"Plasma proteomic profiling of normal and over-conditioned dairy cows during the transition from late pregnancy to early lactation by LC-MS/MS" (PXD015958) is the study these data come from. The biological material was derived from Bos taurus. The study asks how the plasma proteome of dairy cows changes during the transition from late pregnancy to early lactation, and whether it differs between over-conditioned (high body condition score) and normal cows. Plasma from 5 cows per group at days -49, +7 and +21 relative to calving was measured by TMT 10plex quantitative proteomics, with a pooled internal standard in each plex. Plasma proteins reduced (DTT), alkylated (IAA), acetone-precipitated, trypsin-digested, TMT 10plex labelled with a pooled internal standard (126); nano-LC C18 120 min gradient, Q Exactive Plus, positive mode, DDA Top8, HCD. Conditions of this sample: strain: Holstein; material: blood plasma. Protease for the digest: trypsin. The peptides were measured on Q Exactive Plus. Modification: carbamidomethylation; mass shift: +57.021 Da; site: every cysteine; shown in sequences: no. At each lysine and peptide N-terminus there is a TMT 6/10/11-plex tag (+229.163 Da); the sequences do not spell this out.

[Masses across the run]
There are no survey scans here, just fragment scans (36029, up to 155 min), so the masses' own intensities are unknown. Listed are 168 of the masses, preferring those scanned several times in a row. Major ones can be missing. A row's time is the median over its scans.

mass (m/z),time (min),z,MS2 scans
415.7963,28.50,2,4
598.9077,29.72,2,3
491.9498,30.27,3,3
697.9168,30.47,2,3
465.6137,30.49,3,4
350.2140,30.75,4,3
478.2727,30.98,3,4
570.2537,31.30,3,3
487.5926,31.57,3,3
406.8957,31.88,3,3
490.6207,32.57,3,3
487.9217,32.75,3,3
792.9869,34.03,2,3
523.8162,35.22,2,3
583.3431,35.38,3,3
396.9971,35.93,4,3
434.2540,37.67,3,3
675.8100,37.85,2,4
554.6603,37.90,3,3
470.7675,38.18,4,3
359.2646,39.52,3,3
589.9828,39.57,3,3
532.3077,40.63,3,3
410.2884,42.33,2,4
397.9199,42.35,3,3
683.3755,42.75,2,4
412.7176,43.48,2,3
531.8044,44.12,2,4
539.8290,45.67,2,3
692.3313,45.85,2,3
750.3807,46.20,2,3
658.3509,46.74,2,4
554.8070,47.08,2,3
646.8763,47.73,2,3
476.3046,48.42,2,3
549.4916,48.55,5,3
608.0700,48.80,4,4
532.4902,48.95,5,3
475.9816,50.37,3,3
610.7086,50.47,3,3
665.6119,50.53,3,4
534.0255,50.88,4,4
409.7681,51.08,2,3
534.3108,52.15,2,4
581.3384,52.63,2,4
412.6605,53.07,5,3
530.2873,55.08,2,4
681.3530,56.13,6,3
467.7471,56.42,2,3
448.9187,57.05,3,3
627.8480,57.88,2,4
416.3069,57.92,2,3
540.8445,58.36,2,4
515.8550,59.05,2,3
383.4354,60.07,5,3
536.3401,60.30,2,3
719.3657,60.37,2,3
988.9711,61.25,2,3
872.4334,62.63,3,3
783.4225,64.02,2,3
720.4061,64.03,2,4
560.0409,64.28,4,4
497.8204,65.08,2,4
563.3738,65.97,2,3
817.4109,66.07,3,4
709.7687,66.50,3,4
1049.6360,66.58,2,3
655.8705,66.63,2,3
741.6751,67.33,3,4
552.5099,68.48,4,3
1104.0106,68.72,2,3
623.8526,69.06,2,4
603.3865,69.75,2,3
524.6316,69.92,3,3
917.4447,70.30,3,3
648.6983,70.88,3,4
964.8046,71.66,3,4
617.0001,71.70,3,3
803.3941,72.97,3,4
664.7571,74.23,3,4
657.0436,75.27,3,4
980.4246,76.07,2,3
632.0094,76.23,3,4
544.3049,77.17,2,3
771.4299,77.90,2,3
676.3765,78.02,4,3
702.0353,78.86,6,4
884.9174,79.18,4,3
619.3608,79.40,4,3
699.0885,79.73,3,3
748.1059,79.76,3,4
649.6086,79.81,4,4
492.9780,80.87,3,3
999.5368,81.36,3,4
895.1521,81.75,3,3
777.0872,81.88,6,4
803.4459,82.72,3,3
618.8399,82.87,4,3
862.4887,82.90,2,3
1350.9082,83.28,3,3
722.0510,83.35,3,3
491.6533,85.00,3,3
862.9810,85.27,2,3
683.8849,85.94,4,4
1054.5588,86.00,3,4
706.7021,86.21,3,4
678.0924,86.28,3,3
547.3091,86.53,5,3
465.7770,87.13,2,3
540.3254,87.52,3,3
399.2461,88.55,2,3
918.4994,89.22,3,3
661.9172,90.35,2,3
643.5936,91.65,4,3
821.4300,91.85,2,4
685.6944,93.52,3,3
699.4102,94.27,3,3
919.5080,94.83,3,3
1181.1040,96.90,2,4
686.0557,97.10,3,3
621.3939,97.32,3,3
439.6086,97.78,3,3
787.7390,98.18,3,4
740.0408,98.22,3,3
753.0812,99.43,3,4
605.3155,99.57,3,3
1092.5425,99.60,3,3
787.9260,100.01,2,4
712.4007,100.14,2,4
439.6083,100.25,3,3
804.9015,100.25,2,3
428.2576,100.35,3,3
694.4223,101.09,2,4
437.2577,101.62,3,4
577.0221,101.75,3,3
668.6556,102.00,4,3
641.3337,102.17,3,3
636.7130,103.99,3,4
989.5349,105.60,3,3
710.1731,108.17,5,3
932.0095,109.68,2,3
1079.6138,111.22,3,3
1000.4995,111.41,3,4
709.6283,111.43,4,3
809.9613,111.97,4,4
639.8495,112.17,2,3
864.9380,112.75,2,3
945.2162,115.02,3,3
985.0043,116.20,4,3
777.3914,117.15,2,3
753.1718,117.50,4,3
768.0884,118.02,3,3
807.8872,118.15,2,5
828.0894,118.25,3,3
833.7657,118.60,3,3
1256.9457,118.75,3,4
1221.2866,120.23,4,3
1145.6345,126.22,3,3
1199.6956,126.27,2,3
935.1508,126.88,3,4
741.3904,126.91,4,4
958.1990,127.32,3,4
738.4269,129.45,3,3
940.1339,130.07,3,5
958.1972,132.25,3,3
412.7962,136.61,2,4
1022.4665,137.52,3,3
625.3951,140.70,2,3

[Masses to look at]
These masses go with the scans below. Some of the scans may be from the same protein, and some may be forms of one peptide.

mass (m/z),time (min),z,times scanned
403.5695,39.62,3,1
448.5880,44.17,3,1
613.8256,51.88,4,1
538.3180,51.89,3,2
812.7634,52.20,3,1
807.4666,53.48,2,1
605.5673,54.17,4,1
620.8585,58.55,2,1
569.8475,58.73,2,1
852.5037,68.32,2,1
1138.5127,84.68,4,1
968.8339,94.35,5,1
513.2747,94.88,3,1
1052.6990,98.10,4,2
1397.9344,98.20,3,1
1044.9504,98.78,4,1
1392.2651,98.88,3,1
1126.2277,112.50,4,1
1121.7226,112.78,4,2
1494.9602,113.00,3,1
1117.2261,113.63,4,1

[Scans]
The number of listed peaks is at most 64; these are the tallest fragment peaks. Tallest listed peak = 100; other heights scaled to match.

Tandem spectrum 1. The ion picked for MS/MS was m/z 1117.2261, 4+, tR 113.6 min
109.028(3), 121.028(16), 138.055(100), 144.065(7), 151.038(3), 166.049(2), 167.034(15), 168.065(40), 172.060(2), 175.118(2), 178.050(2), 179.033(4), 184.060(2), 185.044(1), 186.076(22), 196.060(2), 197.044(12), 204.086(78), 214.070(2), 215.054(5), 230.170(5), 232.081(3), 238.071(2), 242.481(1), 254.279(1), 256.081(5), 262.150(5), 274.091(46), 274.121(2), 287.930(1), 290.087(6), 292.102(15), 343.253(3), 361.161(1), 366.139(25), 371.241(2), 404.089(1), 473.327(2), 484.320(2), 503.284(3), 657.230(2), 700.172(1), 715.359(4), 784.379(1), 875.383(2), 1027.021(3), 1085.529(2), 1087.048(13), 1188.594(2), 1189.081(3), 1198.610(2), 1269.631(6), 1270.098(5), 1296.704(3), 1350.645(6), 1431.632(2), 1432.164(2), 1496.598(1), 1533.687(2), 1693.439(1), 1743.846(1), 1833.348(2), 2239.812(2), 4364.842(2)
Candidate peptides:
#1 LCPDCPLLAPLN[+2495.8679]DSR | 90%
Source protein: Alpha-2-HS-glycoprotein (AHSG, P12763)
Annotation: 138.06 = HexNAc fragment, 144.07 = HexNAc fragment, 168.07 = HexNAc-2H2O, 175.12 = y1, 186.08 = HexNAc-H2O, 204.09 = HexNAc, 230.17 = cleaved tag, 262.15 = y2, 274.09 = NeuAc-H2O, 292.10 = NeuAc, 343.25 = b1, 366.14 = HexHexNAc, 503.28 = b2, 657.23 = HexHexNAcNeuAc, 715.36 = b4, 875.38 = b5, 1085.53 = b7, 1087.05 = Y1++, 1188.59 = Y2++, 1198.61 = b8, 1269.63 = b9, 1350.65 = Y4++

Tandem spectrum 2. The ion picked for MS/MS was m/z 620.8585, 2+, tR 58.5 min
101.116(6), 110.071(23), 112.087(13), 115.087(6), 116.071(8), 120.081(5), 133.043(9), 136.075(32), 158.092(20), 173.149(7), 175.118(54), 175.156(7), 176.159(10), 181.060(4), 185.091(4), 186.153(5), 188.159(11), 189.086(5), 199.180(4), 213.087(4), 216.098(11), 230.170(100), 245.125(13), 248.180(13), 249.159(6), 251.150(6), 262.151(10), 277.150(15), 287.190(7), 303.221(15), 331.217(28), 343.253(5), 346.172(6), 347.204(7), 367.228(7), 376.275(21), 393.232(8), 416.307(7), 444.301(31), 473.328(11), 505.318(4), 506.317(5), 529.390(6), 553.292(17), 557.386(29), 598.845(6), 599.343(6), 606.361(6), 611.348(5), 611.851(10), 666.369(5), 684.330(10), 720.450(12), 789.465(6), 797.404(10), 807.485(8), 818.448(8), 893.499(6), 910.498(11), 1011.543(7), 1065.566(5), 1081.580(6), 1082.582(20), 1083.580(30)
Candidate peptides:
#1 TLIYSATSR | 75%
Annotation: 112.09 = imm(R-NH3), 136.08 = imm(Y), 158.09 = y1-NH3, 175.12 = y1, 230.17 = cleaved tag, 245.13 = y2-NH3, 262.15 = y2, 303.22 = a1, 331.22 = b1, 346.17 = y3-NH3, 416.31 = a2, 444.30 = b2, 529.39 = a3, 557.39 = b3, 611.85 = precursor-H2O++, 684.33 = y6, 720.45 = b4, 789.47 = b5-H2O, 807.49 = b5, 910.50 = y8

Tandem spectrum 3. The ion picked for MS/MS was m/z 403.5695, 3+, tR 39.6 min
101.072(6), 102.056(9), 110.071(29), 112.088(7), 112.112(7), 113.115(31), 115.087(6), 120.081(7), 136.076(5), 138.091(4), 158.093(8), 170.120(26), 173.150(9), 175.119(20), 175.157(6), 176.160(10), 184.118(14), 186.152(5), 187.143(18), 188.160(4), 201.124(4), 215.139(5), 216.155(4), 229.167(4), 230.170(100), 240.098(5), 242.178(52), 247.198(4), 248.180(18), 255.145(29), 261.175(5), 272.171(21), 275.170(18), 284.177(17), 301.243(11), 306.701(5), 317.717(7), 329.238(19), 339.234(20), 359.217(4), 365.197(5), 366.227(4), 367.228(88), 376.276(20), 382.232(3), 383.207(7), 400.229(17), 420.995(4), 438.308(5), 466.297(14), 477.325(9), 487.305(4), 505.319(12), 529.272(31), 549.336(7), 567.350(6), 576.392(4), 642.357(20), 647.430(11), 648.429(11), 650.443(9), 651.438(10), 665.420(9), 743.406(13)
Candidate peptides:
#1 HVTLEQPR | 99%
Source protein: Beta-2-microglobulin (B2M, P01888)
Annotation: 101.07 = imm(Q), 102.06 = imm(E), 110.07 = imm(H), 112.09 = imm(R-NH3), 158.09 = y1-NH3, 175.12 = y1, 184.12 = b1++, 187.14 = int. TL-CO, 201.12 = int. VT, 215.14 = int. TL, 230.17 = cleaved tag, 255.15 = y2-NH3, 272.17 = y2, 275.17 = b3-H2O++, 284.18 = b3++, 339.23 = a1, 367.23 = b1, 383.21 = y3-NH3, 400.23 = y3, 466.30 = b2, 529.27 = y4, 549.34 = b3-H2O, 567.35 = b3, 642.36 = y5, 743.41 = y6

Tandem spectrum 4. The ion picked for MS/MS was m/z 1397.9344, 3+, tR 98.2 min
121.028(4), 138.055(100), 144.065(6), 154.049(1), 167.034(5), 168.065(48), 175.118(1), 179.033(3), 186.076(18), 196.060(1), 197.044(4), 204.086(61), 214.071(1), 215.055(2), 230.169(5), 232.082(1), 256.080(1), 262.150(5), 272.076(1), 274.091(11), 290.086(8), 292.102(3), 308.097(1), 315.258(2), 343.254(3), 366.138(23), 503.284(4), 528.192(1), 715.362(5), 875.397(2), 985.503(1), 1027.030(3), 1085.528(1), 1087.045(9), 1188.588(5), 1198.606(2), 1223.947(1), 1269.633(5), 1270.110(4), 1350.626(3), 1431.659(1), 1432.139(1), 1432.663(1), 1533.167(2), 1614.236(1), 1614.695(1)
Candidate peptides:
#1 LCPDCPLLAPLN[+2220.7674]DSR isolated at M+1 | 90%
Source protein: Alpha-2-HS-glycoprotein (AHSG, P12763)
Annotation: 138.06 = HexNAc fragment, 144.07 = HexNAc fragment, 168.07 = HexNAc-2H2O, 175.12 = y1, 186.08 = HexNAc-H2O, 204.09 = HexNAc, 230.17 = cleaved tag, 262.15 = y2, 274.09 = NeuAc-H2O, 290.09 = NeuGc-H2O, 292.10 = NeuAc, 308.10 = NeuGc, 315.26 = a1, 343.25 = b1, 366.14 = HexHexNAc, 503.28 = b2, 528.19 = Hex2HexNAc, 715.36 = b4, 875.40 = b5, 985.50 = Y0++, 1085.53 = b7, 1087.05 = Y1++, 1188.59 = Y2++, 1198.61 = b8, 1350.63 = Y4++, 1431.66 = Y5++

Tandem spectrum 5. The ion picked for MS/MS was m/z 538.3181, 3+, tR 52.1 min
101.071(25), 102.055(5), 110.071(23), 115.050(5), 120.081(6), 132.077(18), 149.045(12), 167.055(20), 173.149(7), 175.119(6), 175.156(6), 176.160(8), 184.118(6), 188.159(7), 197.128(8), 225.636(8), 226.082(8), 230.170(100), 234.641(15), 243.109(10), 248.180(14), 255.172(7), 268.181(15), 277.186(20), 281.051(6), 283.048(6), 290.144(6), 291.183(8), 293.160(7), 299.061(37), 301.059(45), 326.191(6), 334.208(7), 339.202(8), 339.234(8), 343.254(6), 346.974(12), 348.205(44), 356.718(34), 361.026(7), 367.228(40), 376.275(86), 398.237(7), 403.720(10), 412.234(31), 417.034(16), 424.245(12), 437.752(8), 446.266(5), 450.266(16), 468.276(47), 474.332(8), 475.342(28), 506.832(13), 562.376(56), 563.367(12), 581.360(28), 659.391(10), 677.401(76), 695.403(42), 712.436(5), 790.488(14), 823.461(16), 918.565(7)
Candidate peptides:
#1 HTLNQIDSVK | 99%
Source protein: Alpha-2-HS-glycoprotein (AHSG, P12763)
Annotation: 101.07 = imm(Q), 110.07 = imm(H), 184.12 = b1++, 225.64 = b2-H2O++, 230.17 = cleaved tag, 234.64 = b2++, 243.11 = int. NQ, 291.18 = b3++, 339.20 = y4++, 339.23 = a1, 348.21 = b4++, 367.23 = b1, 376.28 = y1, 403.72 = b5-NH3++, 412.23 = b5++, 450.27 = b2-H2O, 468.28 = b2, 475.34 = y2, 562.38 = y3, 581.36 = b3, 659.39 = y4-H2O, 677.40 = y4, 695.40 = b4, 790.49 = y5, 823.46 = b5

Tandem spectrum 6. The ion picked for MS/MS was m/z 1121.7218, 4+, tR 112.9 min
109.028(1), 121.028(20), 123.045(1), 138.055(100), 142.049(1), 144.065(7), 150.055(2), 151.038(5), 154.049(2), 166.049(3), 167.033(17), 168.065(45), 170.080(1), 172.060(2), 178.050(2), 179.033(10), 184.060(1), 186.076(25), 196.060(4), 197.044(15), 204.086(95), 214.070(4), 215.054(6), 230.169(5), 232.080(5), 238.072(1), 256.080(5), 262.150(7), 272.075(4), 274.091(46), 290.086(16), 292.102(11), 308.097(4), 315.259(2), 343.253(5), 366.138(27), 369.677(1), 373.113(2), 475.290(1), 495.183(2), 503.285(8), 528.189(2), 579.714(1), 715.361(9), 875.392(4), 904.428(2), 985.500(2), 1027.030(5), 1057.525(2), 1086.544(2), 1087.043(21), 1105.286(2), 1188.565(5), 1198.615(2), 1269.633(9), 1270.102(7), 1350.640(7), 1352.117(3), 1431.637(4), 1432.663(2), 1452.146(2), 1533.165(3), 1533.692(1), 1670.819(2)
Candidate peptides:
#1 LCPDCPLLAPLN[+2511.8628]DSR isolated at M+2 | 90%
Source protein: Alpha-2-HS-glycoprotein (AHSG, P12763)
Annotation: 138.06 = HexNAc fragment, 144.07 = HexNAc fragment, 168.07 = HexNAc-2H2O, 186.08 = HexNAc-H2O, 204.09 = HexNAc, 230.17 = cleaved tag, 262.15 = y2, 274.09 = NeuAc-H2O, 290.09 = NeuGc-H2O, 292.10 = NeuAc, 308.10 = NeuGc, 315.26 = a1, 343.25 = b1, 366.14 = HexHexNAc, 475.29 = a2, 503.29 = b2, 528.19 = Hex2HexNAc, 715.36 = b4, 875.39 = b5, 985.50 = Y0++, 1087.04 = Y1++, 1198.62 = b8, 1350.64 = Y4++

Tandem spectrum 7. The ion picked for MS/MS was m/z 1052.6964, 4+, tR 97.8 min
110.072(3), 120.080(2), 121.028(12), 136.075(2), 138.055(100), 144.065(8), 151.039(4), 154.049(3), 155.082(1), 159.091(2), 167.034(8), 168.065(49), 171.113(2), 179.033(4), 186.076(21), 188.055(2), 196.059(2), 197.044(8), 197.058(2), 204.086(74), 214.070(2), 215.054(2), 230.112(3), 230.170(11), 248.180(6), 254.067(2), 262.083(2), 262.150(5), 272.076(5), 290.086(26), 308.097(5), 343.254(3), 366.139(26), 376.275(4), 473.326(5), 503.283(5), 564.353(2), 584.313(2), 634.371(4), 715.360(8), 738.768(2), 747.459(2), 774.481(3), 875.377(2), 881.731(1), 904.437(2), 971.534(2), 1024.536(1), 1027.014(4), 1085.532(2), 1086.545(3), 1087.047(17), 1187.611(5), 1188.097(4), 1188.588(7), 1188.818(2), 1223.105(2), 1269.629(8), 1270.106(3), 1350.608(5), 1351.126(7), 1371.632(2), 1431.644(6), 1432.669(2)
Candidate peptides:
#1 LCPDCPLLAPLN[+2236.7623]DSR isolated at M+1 | 90%
Source protein: Alpha-2-HS-glycoprotein (AHSG, P12763)
Annotation: 138.06 = HexNAc fragment, 144.07 = HexNAc fragment, 168.07 = HexNAc-2H2O, 186.08 = HexNAc-H2O, 204.09 = HexNAc, 230.17 = cleaved tag, 262.15 = y2, 290.09 = NeuGc-H2O, 308.10 = NeuGc, 343.25 = b1, 366.14 = HexHexNAc, 503.28 = b2, 715.36 = b4, 1085.53 = b7, 1086.55 = b7 M+1, 1087.05 = Y1++, 1188.59 = Y2++, 1269.63 = b9, 1431.64 = Y5++

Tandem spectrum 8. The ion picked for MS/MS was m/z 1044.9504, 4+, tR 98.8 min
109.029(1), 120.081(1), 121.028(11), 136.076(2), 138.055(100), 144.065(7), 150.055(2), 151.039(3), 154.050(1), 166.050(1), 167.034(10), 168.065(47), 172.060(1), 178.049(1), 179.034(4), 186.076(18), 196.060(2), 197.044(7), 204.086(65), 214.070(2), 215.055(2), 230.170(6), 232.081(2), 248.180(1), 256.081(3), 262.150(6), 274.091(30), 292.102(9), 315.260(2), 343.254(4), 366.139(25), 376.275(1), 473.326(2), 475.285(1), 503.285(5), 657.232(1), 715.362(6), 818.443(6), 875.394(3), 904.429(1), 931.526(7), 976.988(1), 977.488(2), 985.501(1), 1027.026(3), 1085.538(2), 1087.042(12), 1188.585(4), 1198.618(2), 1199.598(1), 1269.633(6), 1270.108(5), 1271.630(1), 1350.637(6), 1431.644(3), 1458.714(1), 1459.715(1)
Candidate peptides:
#1 LCPDCPLLAPLN[+2204.7724]DSR isolated at M+2 | 90%
Source protein: Alpha-2-HS-glycoprotein (AHSG, P12763)
Annotation: 138.06 = HexNAc fragment, 144.07 = HexNAc fragment, 168.07 = HexNAc-2H2O, 186.08 = HexNAc-H2O, 204.09 = HexNAc, 230.17 = cleaved tag, 262.15 = y2, 274.09 = NeuAc-H2O, 292.10 = NeuAc, 315.26 = a1, 343.25 = b1, 366.14 = HexHexNAc, 475.29 = a2, 503.29 = b2, 657.23 = HexHexNAcNeuAc, 715.36 = b4, 875.39 = b5, 985.50 = Y0++, 1085.54 = b7, 1087.04 = Y1++, 1188.59 = Y2++, 1198.62 = b8, 1350.64 = Y4++, 1431.64 = Y5++

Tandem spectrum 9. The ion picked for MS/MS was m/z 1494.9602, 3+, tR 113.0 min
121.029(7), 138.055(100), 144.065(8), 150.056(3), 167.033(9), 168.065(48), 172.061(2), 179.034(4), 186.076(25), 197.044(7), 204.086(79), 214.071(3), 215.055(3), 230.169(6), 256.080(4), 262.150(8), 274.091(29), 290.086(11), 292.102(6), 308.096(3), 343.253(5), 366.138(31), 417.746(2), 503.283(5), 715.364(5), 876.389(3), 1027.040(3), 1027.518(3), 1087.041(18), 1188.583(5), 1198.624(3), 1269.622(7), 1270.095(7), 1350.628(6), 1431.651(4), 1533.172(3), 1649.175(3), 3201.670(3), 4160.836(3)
Candidate peptides:
#1 LCPDCPLLAPLN[+2511.8628]DSR isolated at M+1 | 90%
Source protein: Alpha-2-HS-glycoprotein (AHSG, P12763)
Annotation: 138.06 = HexNAc fragment, 144.07 = HexNAc fragment, 168.07 = HexNAc-2H2O, 186.08 = HexNAc-H2O, 204.09 = HexNAc, 230.17 = cleaved tag, 262.15 = y2, 274.09 = NeuAc-H2O, 290.09 = NeuGc-H2O, 292.10 = NeuAc, 308.10 = NeuGc, 343.25 = b1, 366.14 = HexHexNAc, 503.28 = b2, 715.36 = b4, 1087.04 = Y1++, 1188.58 = Y2++, 1350.63 = Y4++, 1431.65 = Y5++

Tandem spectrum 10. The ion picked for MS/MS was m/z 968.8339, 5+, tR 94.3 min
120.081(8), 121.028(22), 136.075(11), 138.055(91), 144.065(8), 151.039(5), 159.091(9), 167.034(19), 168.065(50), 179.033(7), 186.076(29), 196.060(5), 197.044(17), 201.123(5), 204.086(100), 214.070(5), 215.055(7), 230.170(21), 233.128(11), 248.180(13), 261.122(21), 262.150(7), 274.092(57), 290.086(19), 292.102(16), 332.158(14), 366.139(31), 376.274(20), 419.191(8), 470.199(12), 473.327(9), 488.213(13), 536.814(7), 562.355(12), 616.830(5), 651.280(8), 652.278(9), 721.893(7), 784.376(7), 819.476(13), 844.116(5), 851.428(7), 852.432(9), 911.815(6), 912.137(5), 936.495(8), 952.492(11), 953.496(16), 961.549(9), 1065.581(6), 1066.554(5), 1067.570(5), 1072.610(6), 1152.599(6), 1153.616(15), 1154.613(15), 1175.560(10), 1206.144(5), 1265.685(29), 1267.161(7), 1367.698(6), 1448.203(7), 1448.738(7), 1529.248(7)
Candidate peptides:
#1 KLCPDCPLLAPLN[+2511.8628]DSR isolated at M+1 | 90%
Source protein: Alpha-2-HS-glycoprotein (AHSG, P12763)
Annotation: 138.06 = HexNAc fragment, 144.07 = HexNAc fragment, 168.07 = HexNAc-2H2O, 186.08 = HexNAc-H2O, 204.09 = HexNAc, 230.17 = cleaved tag, 262.15 = y2, 274.09 = NeuAc-H2O, 290.09 = NeuGc-H2O, 292.10 = NeuAc, 366.14 = HexHexNAc, 536.81 = b5++, 616.83 = b6++, 721.89 = b8++, 844.12 = Y1+++, 911.82 = Y2+++, 1072.61 = b5, 1265.69 = Y1++, 1529.25 = Y4++

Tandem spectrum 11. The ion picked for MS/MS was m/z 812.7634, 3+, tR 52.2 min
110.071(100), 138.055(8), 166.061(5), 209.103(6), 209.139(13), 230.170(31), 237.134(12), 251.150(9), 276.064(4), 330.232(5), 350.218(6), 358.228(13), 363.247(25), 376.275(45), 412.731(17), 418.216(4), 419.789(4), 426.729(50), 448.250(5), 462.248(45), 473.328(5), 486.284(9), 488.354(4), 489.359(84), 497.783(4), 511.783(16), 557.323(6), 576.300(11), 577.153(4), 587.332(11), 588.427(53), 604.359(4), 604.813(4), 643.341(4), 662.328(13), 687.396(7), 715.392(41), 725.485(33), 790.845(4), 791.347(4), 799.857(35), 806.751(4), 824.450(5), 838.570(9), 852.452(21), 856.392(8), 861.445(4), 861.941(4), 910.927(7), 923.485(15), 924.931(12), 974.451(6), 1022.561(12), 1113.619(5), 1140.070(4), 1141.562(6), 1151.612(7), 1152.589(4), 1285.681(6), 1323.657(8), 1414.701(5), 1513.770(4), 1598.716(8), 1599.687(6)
Candidate peptides:
#1 QQTQHAVEGDCDIHVLK | 99%
Source protein: Alpha-2-HS-glycoprotein (AHSG, P12763)
Annotation: 110.07 = imm(H), 209.10 = int. HA, 209.14 = int. HV-CO, 230.17 = cleaved tag, 237.13 = int. HV, 251.15 = int. IH, 276.06 = int. DC, 330.23 = a1, 350.22 = int. IHV, 358.23 = b1, 363.25 = y4++, 376.28 = y1, 418.22 = b5-NH3++, 419.79 = y5++, 426.73 = b5++, 462.25 = b6++, 486.28 = b2, 489.36 = y2, 511.78 = b7++, 557.32 = y7++, 576.30 = b8++, 587.33 = b3, 588.43 = y3, 604.81 = b9++, 643.34 = y9++, 662.33 = b10++, 687.40 = a4, 715.39 = b4, 725.49 = y4, 790.85 = b12-H2O++, 791.35 = b12-NH3++, 799.86 = b12++, 806.75 = precursor-H2O+++, 838.57 = y5, 852.45 = b5, 856.39 = b13++, 861.45 = y13++, 861.94 = y13++ M+1, 923.49 = b6, 924.93 = b14++, 974.45 = b15++, 1022.56 = b7, 1113.62 = y7, 1285.68 = y9, 1323.66 = b10, 1513.77 = y11, 1598.72 = b12

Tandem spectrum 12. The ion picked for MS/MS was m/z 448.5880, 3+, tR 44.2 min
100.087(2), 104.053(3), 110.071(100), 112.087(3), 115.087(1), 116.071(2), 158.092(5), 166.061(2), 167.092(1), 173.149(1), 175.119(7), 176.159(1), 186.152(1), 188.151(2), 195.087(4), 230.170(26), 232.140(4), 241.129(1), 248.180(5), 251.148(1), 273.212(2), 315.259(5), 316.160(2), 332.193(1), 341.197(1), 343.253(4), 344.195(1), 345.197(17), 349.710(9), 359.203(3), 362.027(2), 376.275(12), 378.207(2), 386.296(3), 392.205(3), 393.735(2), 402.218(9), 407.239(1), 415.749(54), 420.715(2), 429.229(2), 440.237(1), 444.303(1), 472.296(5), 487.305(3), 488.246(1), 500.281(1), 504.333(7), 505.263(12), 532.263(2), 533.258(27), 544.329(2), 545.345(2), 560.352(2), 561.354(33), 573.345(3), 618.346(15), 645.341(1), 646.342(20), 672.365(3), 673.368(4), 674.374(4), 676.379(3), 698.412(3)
Candidate peptides: no reliable match

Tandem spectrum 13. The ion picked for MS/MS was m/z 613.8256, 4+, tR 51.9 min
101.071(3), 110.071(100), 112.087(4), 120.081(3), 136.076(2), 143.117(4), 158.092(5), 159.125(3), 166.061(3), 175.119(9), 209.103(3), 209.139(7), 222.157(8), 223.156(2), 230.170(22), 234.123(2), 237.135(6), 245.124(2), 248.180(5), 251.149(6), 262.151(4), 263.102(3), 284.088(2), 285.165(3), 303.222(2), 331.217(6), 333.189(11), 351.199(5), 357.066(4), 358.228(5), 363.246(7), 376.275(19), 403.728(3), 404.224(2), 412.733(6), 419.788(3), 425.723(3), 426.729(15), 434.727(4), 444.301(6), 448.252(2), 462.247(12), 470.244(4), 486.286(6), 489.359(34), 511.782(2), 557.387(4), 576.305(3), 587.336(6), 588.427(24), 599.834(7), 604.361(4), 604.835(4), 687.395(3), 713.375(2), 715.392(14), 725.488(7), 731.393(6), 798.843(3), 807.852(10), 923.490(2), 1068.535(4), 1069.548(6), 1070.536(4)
Candidate peptides: unidentified

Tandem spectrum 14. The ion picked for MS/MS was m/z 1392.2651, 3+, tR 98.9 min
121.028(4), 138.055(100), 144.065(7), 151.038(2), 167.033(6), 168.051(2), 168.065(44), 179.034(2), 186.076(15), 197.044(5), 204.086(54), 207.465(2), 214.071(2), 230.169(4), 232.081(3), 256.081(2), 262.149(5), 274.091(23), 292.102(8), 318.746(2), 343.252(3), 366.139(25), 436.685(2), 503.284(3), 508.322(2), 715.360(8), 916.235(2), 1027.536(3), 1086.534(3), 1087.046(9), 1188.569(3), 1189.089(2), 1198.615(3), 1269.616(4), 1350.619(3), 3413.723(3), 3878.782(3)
Candidate peptides:
#1 LCPDCPLLAPLN[+2204.7724]DSR | 90%
Source protein: Alpha-2-HS-glycoprotein (AHSG, P12763)
Annotation: 138.06 = HexNAc fragment, 144.07 = HexNAc fragment, 168.07 = HexNAc-2H2O, 186.08 = HexNAc-H2O, 204.09 = HexNAc, 230.17 = cleaved tag, 262.15 = y2, 274.09 = NeuAc-H2O, 292.10 = NeuAc, 343.25 = b1, 366.14 = HexHexNAc, 503.28 = b2, 715.36 = b4, 1087.05 = Y1++, 1188.57 = Y2++, 1198.62 = b8, 1269.62 = Y3++, 1350.62 = Y4++

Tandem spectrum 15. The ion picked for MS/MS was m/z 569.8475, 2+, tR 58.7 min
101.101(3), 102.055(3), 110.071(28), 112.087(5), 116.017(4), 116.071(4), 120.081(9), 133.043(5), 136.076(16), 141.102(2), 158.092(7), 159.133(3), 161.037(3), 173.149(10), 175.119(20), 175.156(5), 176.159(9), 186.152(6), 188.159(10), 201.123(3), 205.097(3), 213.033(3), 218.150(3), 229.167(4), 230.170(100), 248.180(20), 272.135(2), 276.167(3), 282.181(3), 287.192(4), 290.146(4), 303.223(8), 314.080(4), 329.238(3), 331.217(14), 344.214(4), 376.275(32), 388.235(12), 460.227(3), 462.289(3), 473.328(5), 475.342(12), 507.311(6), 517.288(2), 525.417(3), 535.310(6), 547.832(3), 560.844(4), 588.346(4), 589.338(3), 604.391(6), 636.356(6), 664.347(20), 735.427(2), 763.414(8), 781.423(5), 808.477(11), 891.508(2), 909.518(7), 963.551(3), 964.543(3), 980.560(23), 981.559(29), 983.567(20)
Candidate peptides: no reliable match

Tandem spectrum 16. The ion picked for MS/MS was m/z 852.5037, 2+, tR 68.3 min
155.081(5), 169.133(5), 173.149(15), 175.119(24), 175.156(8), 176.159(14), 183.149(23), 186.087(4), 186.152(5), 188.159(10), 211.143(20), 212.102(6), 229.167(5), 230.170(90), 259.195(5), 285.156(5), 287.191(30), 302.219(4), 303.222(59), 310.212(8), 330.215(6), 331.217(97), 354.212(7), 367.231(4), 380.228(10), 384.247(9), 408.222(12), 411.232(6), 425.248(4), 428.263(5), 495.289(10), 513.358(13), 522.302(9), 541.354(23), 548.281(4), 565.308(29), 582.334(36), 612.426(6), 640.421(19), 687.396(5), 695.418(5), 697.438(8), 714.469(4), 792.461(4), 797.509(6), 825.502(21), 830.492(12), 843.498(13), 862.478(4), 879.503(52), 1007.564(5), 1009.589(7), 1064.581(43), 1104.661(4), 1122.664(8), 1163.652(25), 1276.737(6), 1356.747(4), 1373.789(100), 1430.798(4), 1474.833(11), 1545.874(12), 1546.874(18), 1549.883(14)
Candidate peptides:
#1 TPIVGQPSIPGGPVR | 99%
Source protein: Alpha-2-HS-glycoprotein (AHSG, P12763)
Annotation: 155.08 = int. PG, 175.12 = y1, 183.15 = int. PI-CO, 186.09 = int. GQ, 211.14 = int. PI, 212.10 = int. PGG, 230.17 = cleaved tag, 285.16 = int. VGQ, 303.22 = a1, 310.21 = int. PIV, 331.22 = b1, 354.21 = y3-NH3, 367.23 = int. PIVG, 408.22 = int. PGGPV, 411.23 = y4-NH3, 495.29 = int. PIVGQ, 513.36 = a3, 541.35 = b3, 565.31 = y6-NH3, 582.33 = y6, 612.43 = a4, 640.42 = b4, 687.40 = y14++, 695.42 = y7, 697.44 = b5, 797.51 = a6, 825.50 = b6, 843.50 = precursor-H2O++, 862.48 = y9-NH3, 879.50 = y9, 1007.56 = y10, 1009.59 = b8, 1064.58 = y11, 1104.66 = b9-H2O, 1122.66 = b9, 1163.65 = y12, 1276.74 = b11, 1373.79 = y14

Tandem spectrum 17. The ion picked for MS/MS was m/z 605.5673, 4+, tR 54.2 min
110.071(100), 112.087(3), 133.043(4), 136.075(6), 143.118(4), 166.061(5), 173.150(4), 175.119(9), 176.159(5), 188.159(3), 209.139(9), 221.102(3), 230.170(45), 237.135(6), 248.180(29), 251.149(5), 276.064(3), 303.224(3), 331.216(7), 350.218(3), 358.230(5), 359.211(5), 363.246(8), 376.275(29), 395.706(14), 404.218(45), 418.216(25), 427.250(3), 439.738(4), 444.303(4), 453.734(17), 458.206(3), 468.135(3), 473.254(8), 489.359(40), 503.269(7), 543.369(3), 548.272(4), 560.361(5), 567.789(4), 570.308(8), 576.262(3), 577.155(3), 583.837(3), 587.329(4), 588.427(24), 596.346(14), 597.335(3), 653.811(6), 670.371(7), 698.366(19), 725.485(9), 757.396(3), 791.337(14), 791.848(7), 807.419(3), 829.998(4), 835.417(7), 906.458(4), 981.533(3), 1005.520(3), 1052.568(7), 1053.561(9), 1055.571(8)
Relative to scan 11, this peptide measures about 17.03 Da lighter. The peaks in common include scan 11's b1, b3, y1, y2, y3, y4 and y4++. Shifted by that mass, divided by the ion's charge: scan 11's b4 to 698.37, b5 to 835.42, b5++ to 418.22, b6 to 906.46, b6++ to 453.73.
Candidate peptides:
#1 QQTQ[-17.0265]HAVEGDCDIHVLK | 55%
#2 QQ[-17.0265]TQHAVEGDCDIHVLK | 15%
The doubt is over which residue is modified.
Source protein: Alpha-2-HS-glycoprotein (AHSG, P12763), if the peptide is right
Annotation (best match): 110.07 = imm(H), 133.04 = imm(C(cam)), 209.14 = int. HV-CO, 230.17 = cleaved tag, 237.14 = int. HV, 251.15 = int. IH, 276.06 = int. DC, 350.22 = int. IHV, 358.23 = b1, 363.25 = y4++, 376.28 = y1, 418.22 = b5++, 453.73 = b6++, 489.36 = y2, 503.27 = b7++, 567.79 = b8++, 570.31 = b3-NH3, 587.33 = b3, 588.43 = y3, 653.81 = b10++, 670.37 = a4, 698.37 = b4, 725.49 = y4, 757.40 = y11++, 791.34 = b12++, 835.42 = b5, 906.46 = b6, 1005.52 = b7

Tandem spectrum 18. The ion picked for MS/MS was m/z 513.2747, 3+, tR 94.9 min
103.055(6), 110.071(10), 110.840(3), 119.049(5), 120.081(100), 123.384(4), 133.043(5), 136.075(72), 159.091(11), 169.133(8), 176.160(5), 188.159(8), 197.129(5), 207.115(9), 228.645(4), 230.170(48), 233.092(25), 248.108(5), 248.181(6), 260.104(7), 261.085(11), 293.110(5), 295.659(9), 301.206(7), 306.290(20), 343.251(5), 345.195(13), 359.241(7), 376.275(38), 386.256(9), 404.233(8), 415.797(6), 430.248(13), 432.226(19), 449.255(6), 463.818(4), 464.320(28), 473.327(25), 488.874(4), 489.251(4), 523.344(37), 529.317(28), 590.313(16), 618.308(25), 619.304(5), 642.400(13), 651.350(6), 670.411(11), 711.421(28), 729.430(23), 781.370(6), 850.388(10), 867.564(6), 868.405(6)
Candidate peptides:
#1 DSWYSFFK | 99%
Source protein: Serum amyloid A-4 protein (SAA4, Q32L76)
Annotation: 120.08 = imm(F), 136.08 = imm(Y), 159.09 = imm(W), 230.17 = cleaved tag, 345.20 = b1, 376.28 = y1, 404.23 = a2, 432.23 = b2, 523.34 = y2, 590.31 = a3, 618.31 = b3, 670.41 = y3, 781.37 = b4, 850.39 = b5-H2O, 868.41 = b5

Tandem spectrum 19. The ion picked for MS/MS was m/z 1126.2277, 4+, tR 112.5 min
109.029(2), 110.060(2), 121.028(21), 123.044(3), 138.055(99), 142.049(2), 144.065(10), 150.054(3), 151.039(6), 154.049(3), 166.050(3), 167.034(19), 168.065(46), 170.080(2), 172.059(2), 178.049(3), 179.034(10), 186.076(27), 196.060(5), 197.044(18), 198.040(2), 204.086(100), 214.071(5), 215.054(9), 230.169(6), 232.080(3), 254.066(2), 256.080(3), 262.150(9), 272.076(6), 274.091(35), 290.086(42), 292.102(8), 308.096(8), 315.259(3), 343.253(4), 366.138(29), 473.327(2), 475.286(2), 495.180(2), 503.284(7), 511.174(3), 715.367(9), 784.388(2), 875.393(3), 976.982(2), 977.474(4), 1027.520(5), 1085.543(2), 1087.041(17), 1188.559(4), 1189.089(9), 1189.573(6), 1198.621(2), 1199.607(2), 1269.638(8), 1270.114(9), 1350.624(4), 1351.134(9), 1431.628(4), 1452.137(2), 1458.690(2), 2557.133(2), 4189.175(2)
Candidate peptides:
#1 LCPDCPLLAPLNDSR carrying about 2530 Da of N-glycan of unsettled composition, taking the precursor as the M+2 isotope peak | 90%
Source protein: Alpha-2-HS-glycoprotein (AHSG, P12763)
Annotation: 138.06 = HexNAc fragment, 144.07 = HexNAc fragment, 168.07 = HexNAc-2H2O, 186.08 = HexNAc-H2O, 204.09 = HexNAc, 230.17 = cleaved tag, 262.15 = y2, 274.09 = NeuAc-H2O, 292.10 = NeuAc, 315.26 = a1, 343.25 = b1, 366.14 = HexHexNAc, 475.29 = a2, 503.28 = b2, 715.37 = b4, 875.39 = b5, 1085.54 = b7, 1087.04 = Y1++, 1198.62 = b8, 1269.64 = b9, 1350.62 = Y4++, 1351.13 = Y4++ M+1

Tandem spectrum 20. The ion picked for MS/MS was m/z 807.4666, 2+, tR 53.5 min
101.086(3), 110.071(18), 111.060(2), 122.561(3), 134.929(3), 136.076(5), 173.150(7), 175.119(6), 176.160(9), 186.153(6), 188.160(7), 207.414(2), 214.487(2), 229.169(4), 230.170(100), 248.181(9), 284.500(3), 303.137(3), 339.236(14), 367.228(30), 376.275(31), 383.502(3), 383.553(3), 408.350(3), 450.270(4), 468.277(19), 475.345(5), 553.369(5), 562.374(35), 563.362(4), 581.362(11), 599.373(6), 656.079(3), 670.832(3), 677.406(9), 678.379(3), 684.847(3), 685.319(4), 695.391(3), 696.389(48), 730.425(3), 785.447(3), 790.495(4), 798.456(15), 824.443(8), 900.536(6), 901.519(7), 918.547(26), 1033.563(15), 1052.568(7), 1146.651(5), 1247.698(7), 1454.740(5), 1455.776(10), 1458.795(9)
Compared with scan 5, the neutral mass is about 0.99 Da heavier. Recurring here: that scan's b1, b2, b3, y1, y2, y3, y4 and y5. Moved by the same mass: scan 5's b4 to 696.39, b5 to 824.44.
Candidate peptides:
#1 HTLN[+0.9840]QIDSVK | 99%
Source protein: Alpha-2-HS-glycoprotein (AHSG, P12763)
Annotation: 110.07 = imm(H), 230.17 = cleaved tag, 339.24 = a1, 367.23 = b1, 376.28 = y1, 450.27 = b2-H2O, 468.28 = b2, 475.35 = y2, 553.37 = a3, 562.37 = y3, 581.36 = b3, 677.41 = y4, 678.38 = b4-H2O, 696.39 = b4, 790.50 = y5, 798.46 = precursor-H2O++, 824.44 = b5, 900.54 = y6-H2O, 901.52 = y6-NH3, 918.55 = y6, 1033.56 = y7, 1052.57 = b7, 1146.65 = y8, 1247.70 = y9

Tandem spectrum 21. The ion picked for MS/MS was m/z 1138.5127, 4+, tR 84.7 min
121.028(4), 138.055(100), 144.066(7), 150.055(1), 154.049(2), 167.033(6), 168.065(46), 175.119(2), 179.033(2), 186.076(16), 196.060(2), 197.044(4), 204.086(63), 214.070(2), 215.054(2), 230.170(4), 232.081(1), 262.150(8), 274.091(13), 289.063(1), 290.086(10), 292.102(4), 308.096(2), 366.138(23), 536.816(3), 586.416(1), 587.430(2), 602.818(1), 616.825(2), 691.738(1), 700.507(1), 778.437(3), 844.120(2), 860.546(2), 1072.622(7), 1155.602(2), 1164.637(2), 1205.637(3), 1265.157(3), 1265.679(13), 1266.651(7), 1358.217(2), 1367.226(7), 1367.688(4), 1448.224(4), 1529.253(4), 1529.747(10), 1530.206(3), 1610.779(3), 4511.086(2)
Candidate peptides:
#1 KLCPDCPLLAPLNDSR, glycosylated (about 2223 Da of glycan, composition uncertain), taking the precursor as the M+1 isotope peak | 90%
Source protein: Alpha-2-HS-glycoprotein (AHSG, P12763)
Annotation: 138.06 = HexNAc fragment, 144.07 = HexNAc fragment, 168.07 = HexNAc-2H2O, 175.12 = y1, 186.08 = HexNAc-H2O, 204.09 = HexNAc, 230.17 = cleaved tag, 262.15 = y2, 366.14 = HexHexNAc, 536.82 = b5++, 587.43 = b1, 616.83 = b6++, 700.51 = b2, 778.44 = b9++, 844.12 = Y1+++, 860.55 = b3, 1072.62 = b5, 1265.68 = Y1++, 1367.23 = Y2++, 1448.22 = Y3++, 1529.25 = Y4++, 1529.75 = Y4++ M+1

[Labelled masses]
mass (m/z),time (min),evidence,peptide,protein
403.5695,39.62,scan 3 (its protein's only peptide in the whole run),HVTLEQPR,B2M (rests on one peptide)
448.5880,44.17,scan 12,unassigned,-
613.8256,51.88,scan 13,unassigned,-
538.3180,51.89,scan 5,HTLNQIDSVK,AHSG
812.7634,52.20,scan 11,QQTQHAVEGDCDIHVLK,AHSG
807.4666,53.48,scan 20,HTLN[+0.9840]QIDSVK,AHSG
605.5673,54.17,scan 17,QQTQ[-17.0265]HAVEGDCDIHVLK (uncertain),"AHSG, if the peptide is right"
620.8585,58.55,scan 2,TLIYSATSR (uncertain),-
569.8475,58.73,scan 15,unassigned,-
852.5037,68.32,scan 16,TPIVGQPSIPGGPVR,AHSG
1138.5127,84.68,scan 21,"KLCPDCPLLAPLNDSR plus an N-glycan near 2223 Da; its composition is open, taking the precursor as the M+1 isotope peak",AHSG
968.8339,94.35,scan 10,KLCPDCPLLAPLN[+2511.8628]DSR isolated at M+1,AHSG
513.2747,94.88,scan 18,DSWYSFFK,SAA4
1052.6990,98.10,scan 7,LCPDCPLLAPLN[+2236.7623]DSR isolated at M+1,AHSG
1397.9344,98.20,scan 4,LCPDCPLLAPLN[+2220.7674]DSR isolated at M+1,AHSG
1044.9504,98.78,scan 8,LCPDCPLLAPLN[+2204.7724]DSR isolated at M+2,AHSG
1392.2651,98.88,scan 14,LCPDCPLLAPLN[+2204.7724]DSR,AHSG
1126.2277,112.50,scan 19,"LCPDCPLLAPLNDSR, glycosylated (about 2530 Da of glycan, composition uncertain), taking the precursor as the M+2 isotope peak",AHSG
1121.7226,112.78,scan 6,LCPDCPLLAPLN[+2511.8628]DSR isolated at M+2,AHSG
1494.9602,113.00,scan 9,LCPDCPLLAPLN[+2511.8628]DSR isolated at M+1,AHSG
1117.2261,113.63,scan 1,LCPDCPLLAPLN[+2495.8679]DSR,AHSG

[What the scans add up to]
- Scans 1, 4, 5, 6, 7, 8, 9, 10, 11, 14, 16, 19, 20 and 21: 5 peptides of Alpha-2-HS-glycoprotein (AHSG, P12763). These scans cover residues 58-67, 104-120, 144-159 and 334-348 of its 359 residues. Scan 17 may belong here too.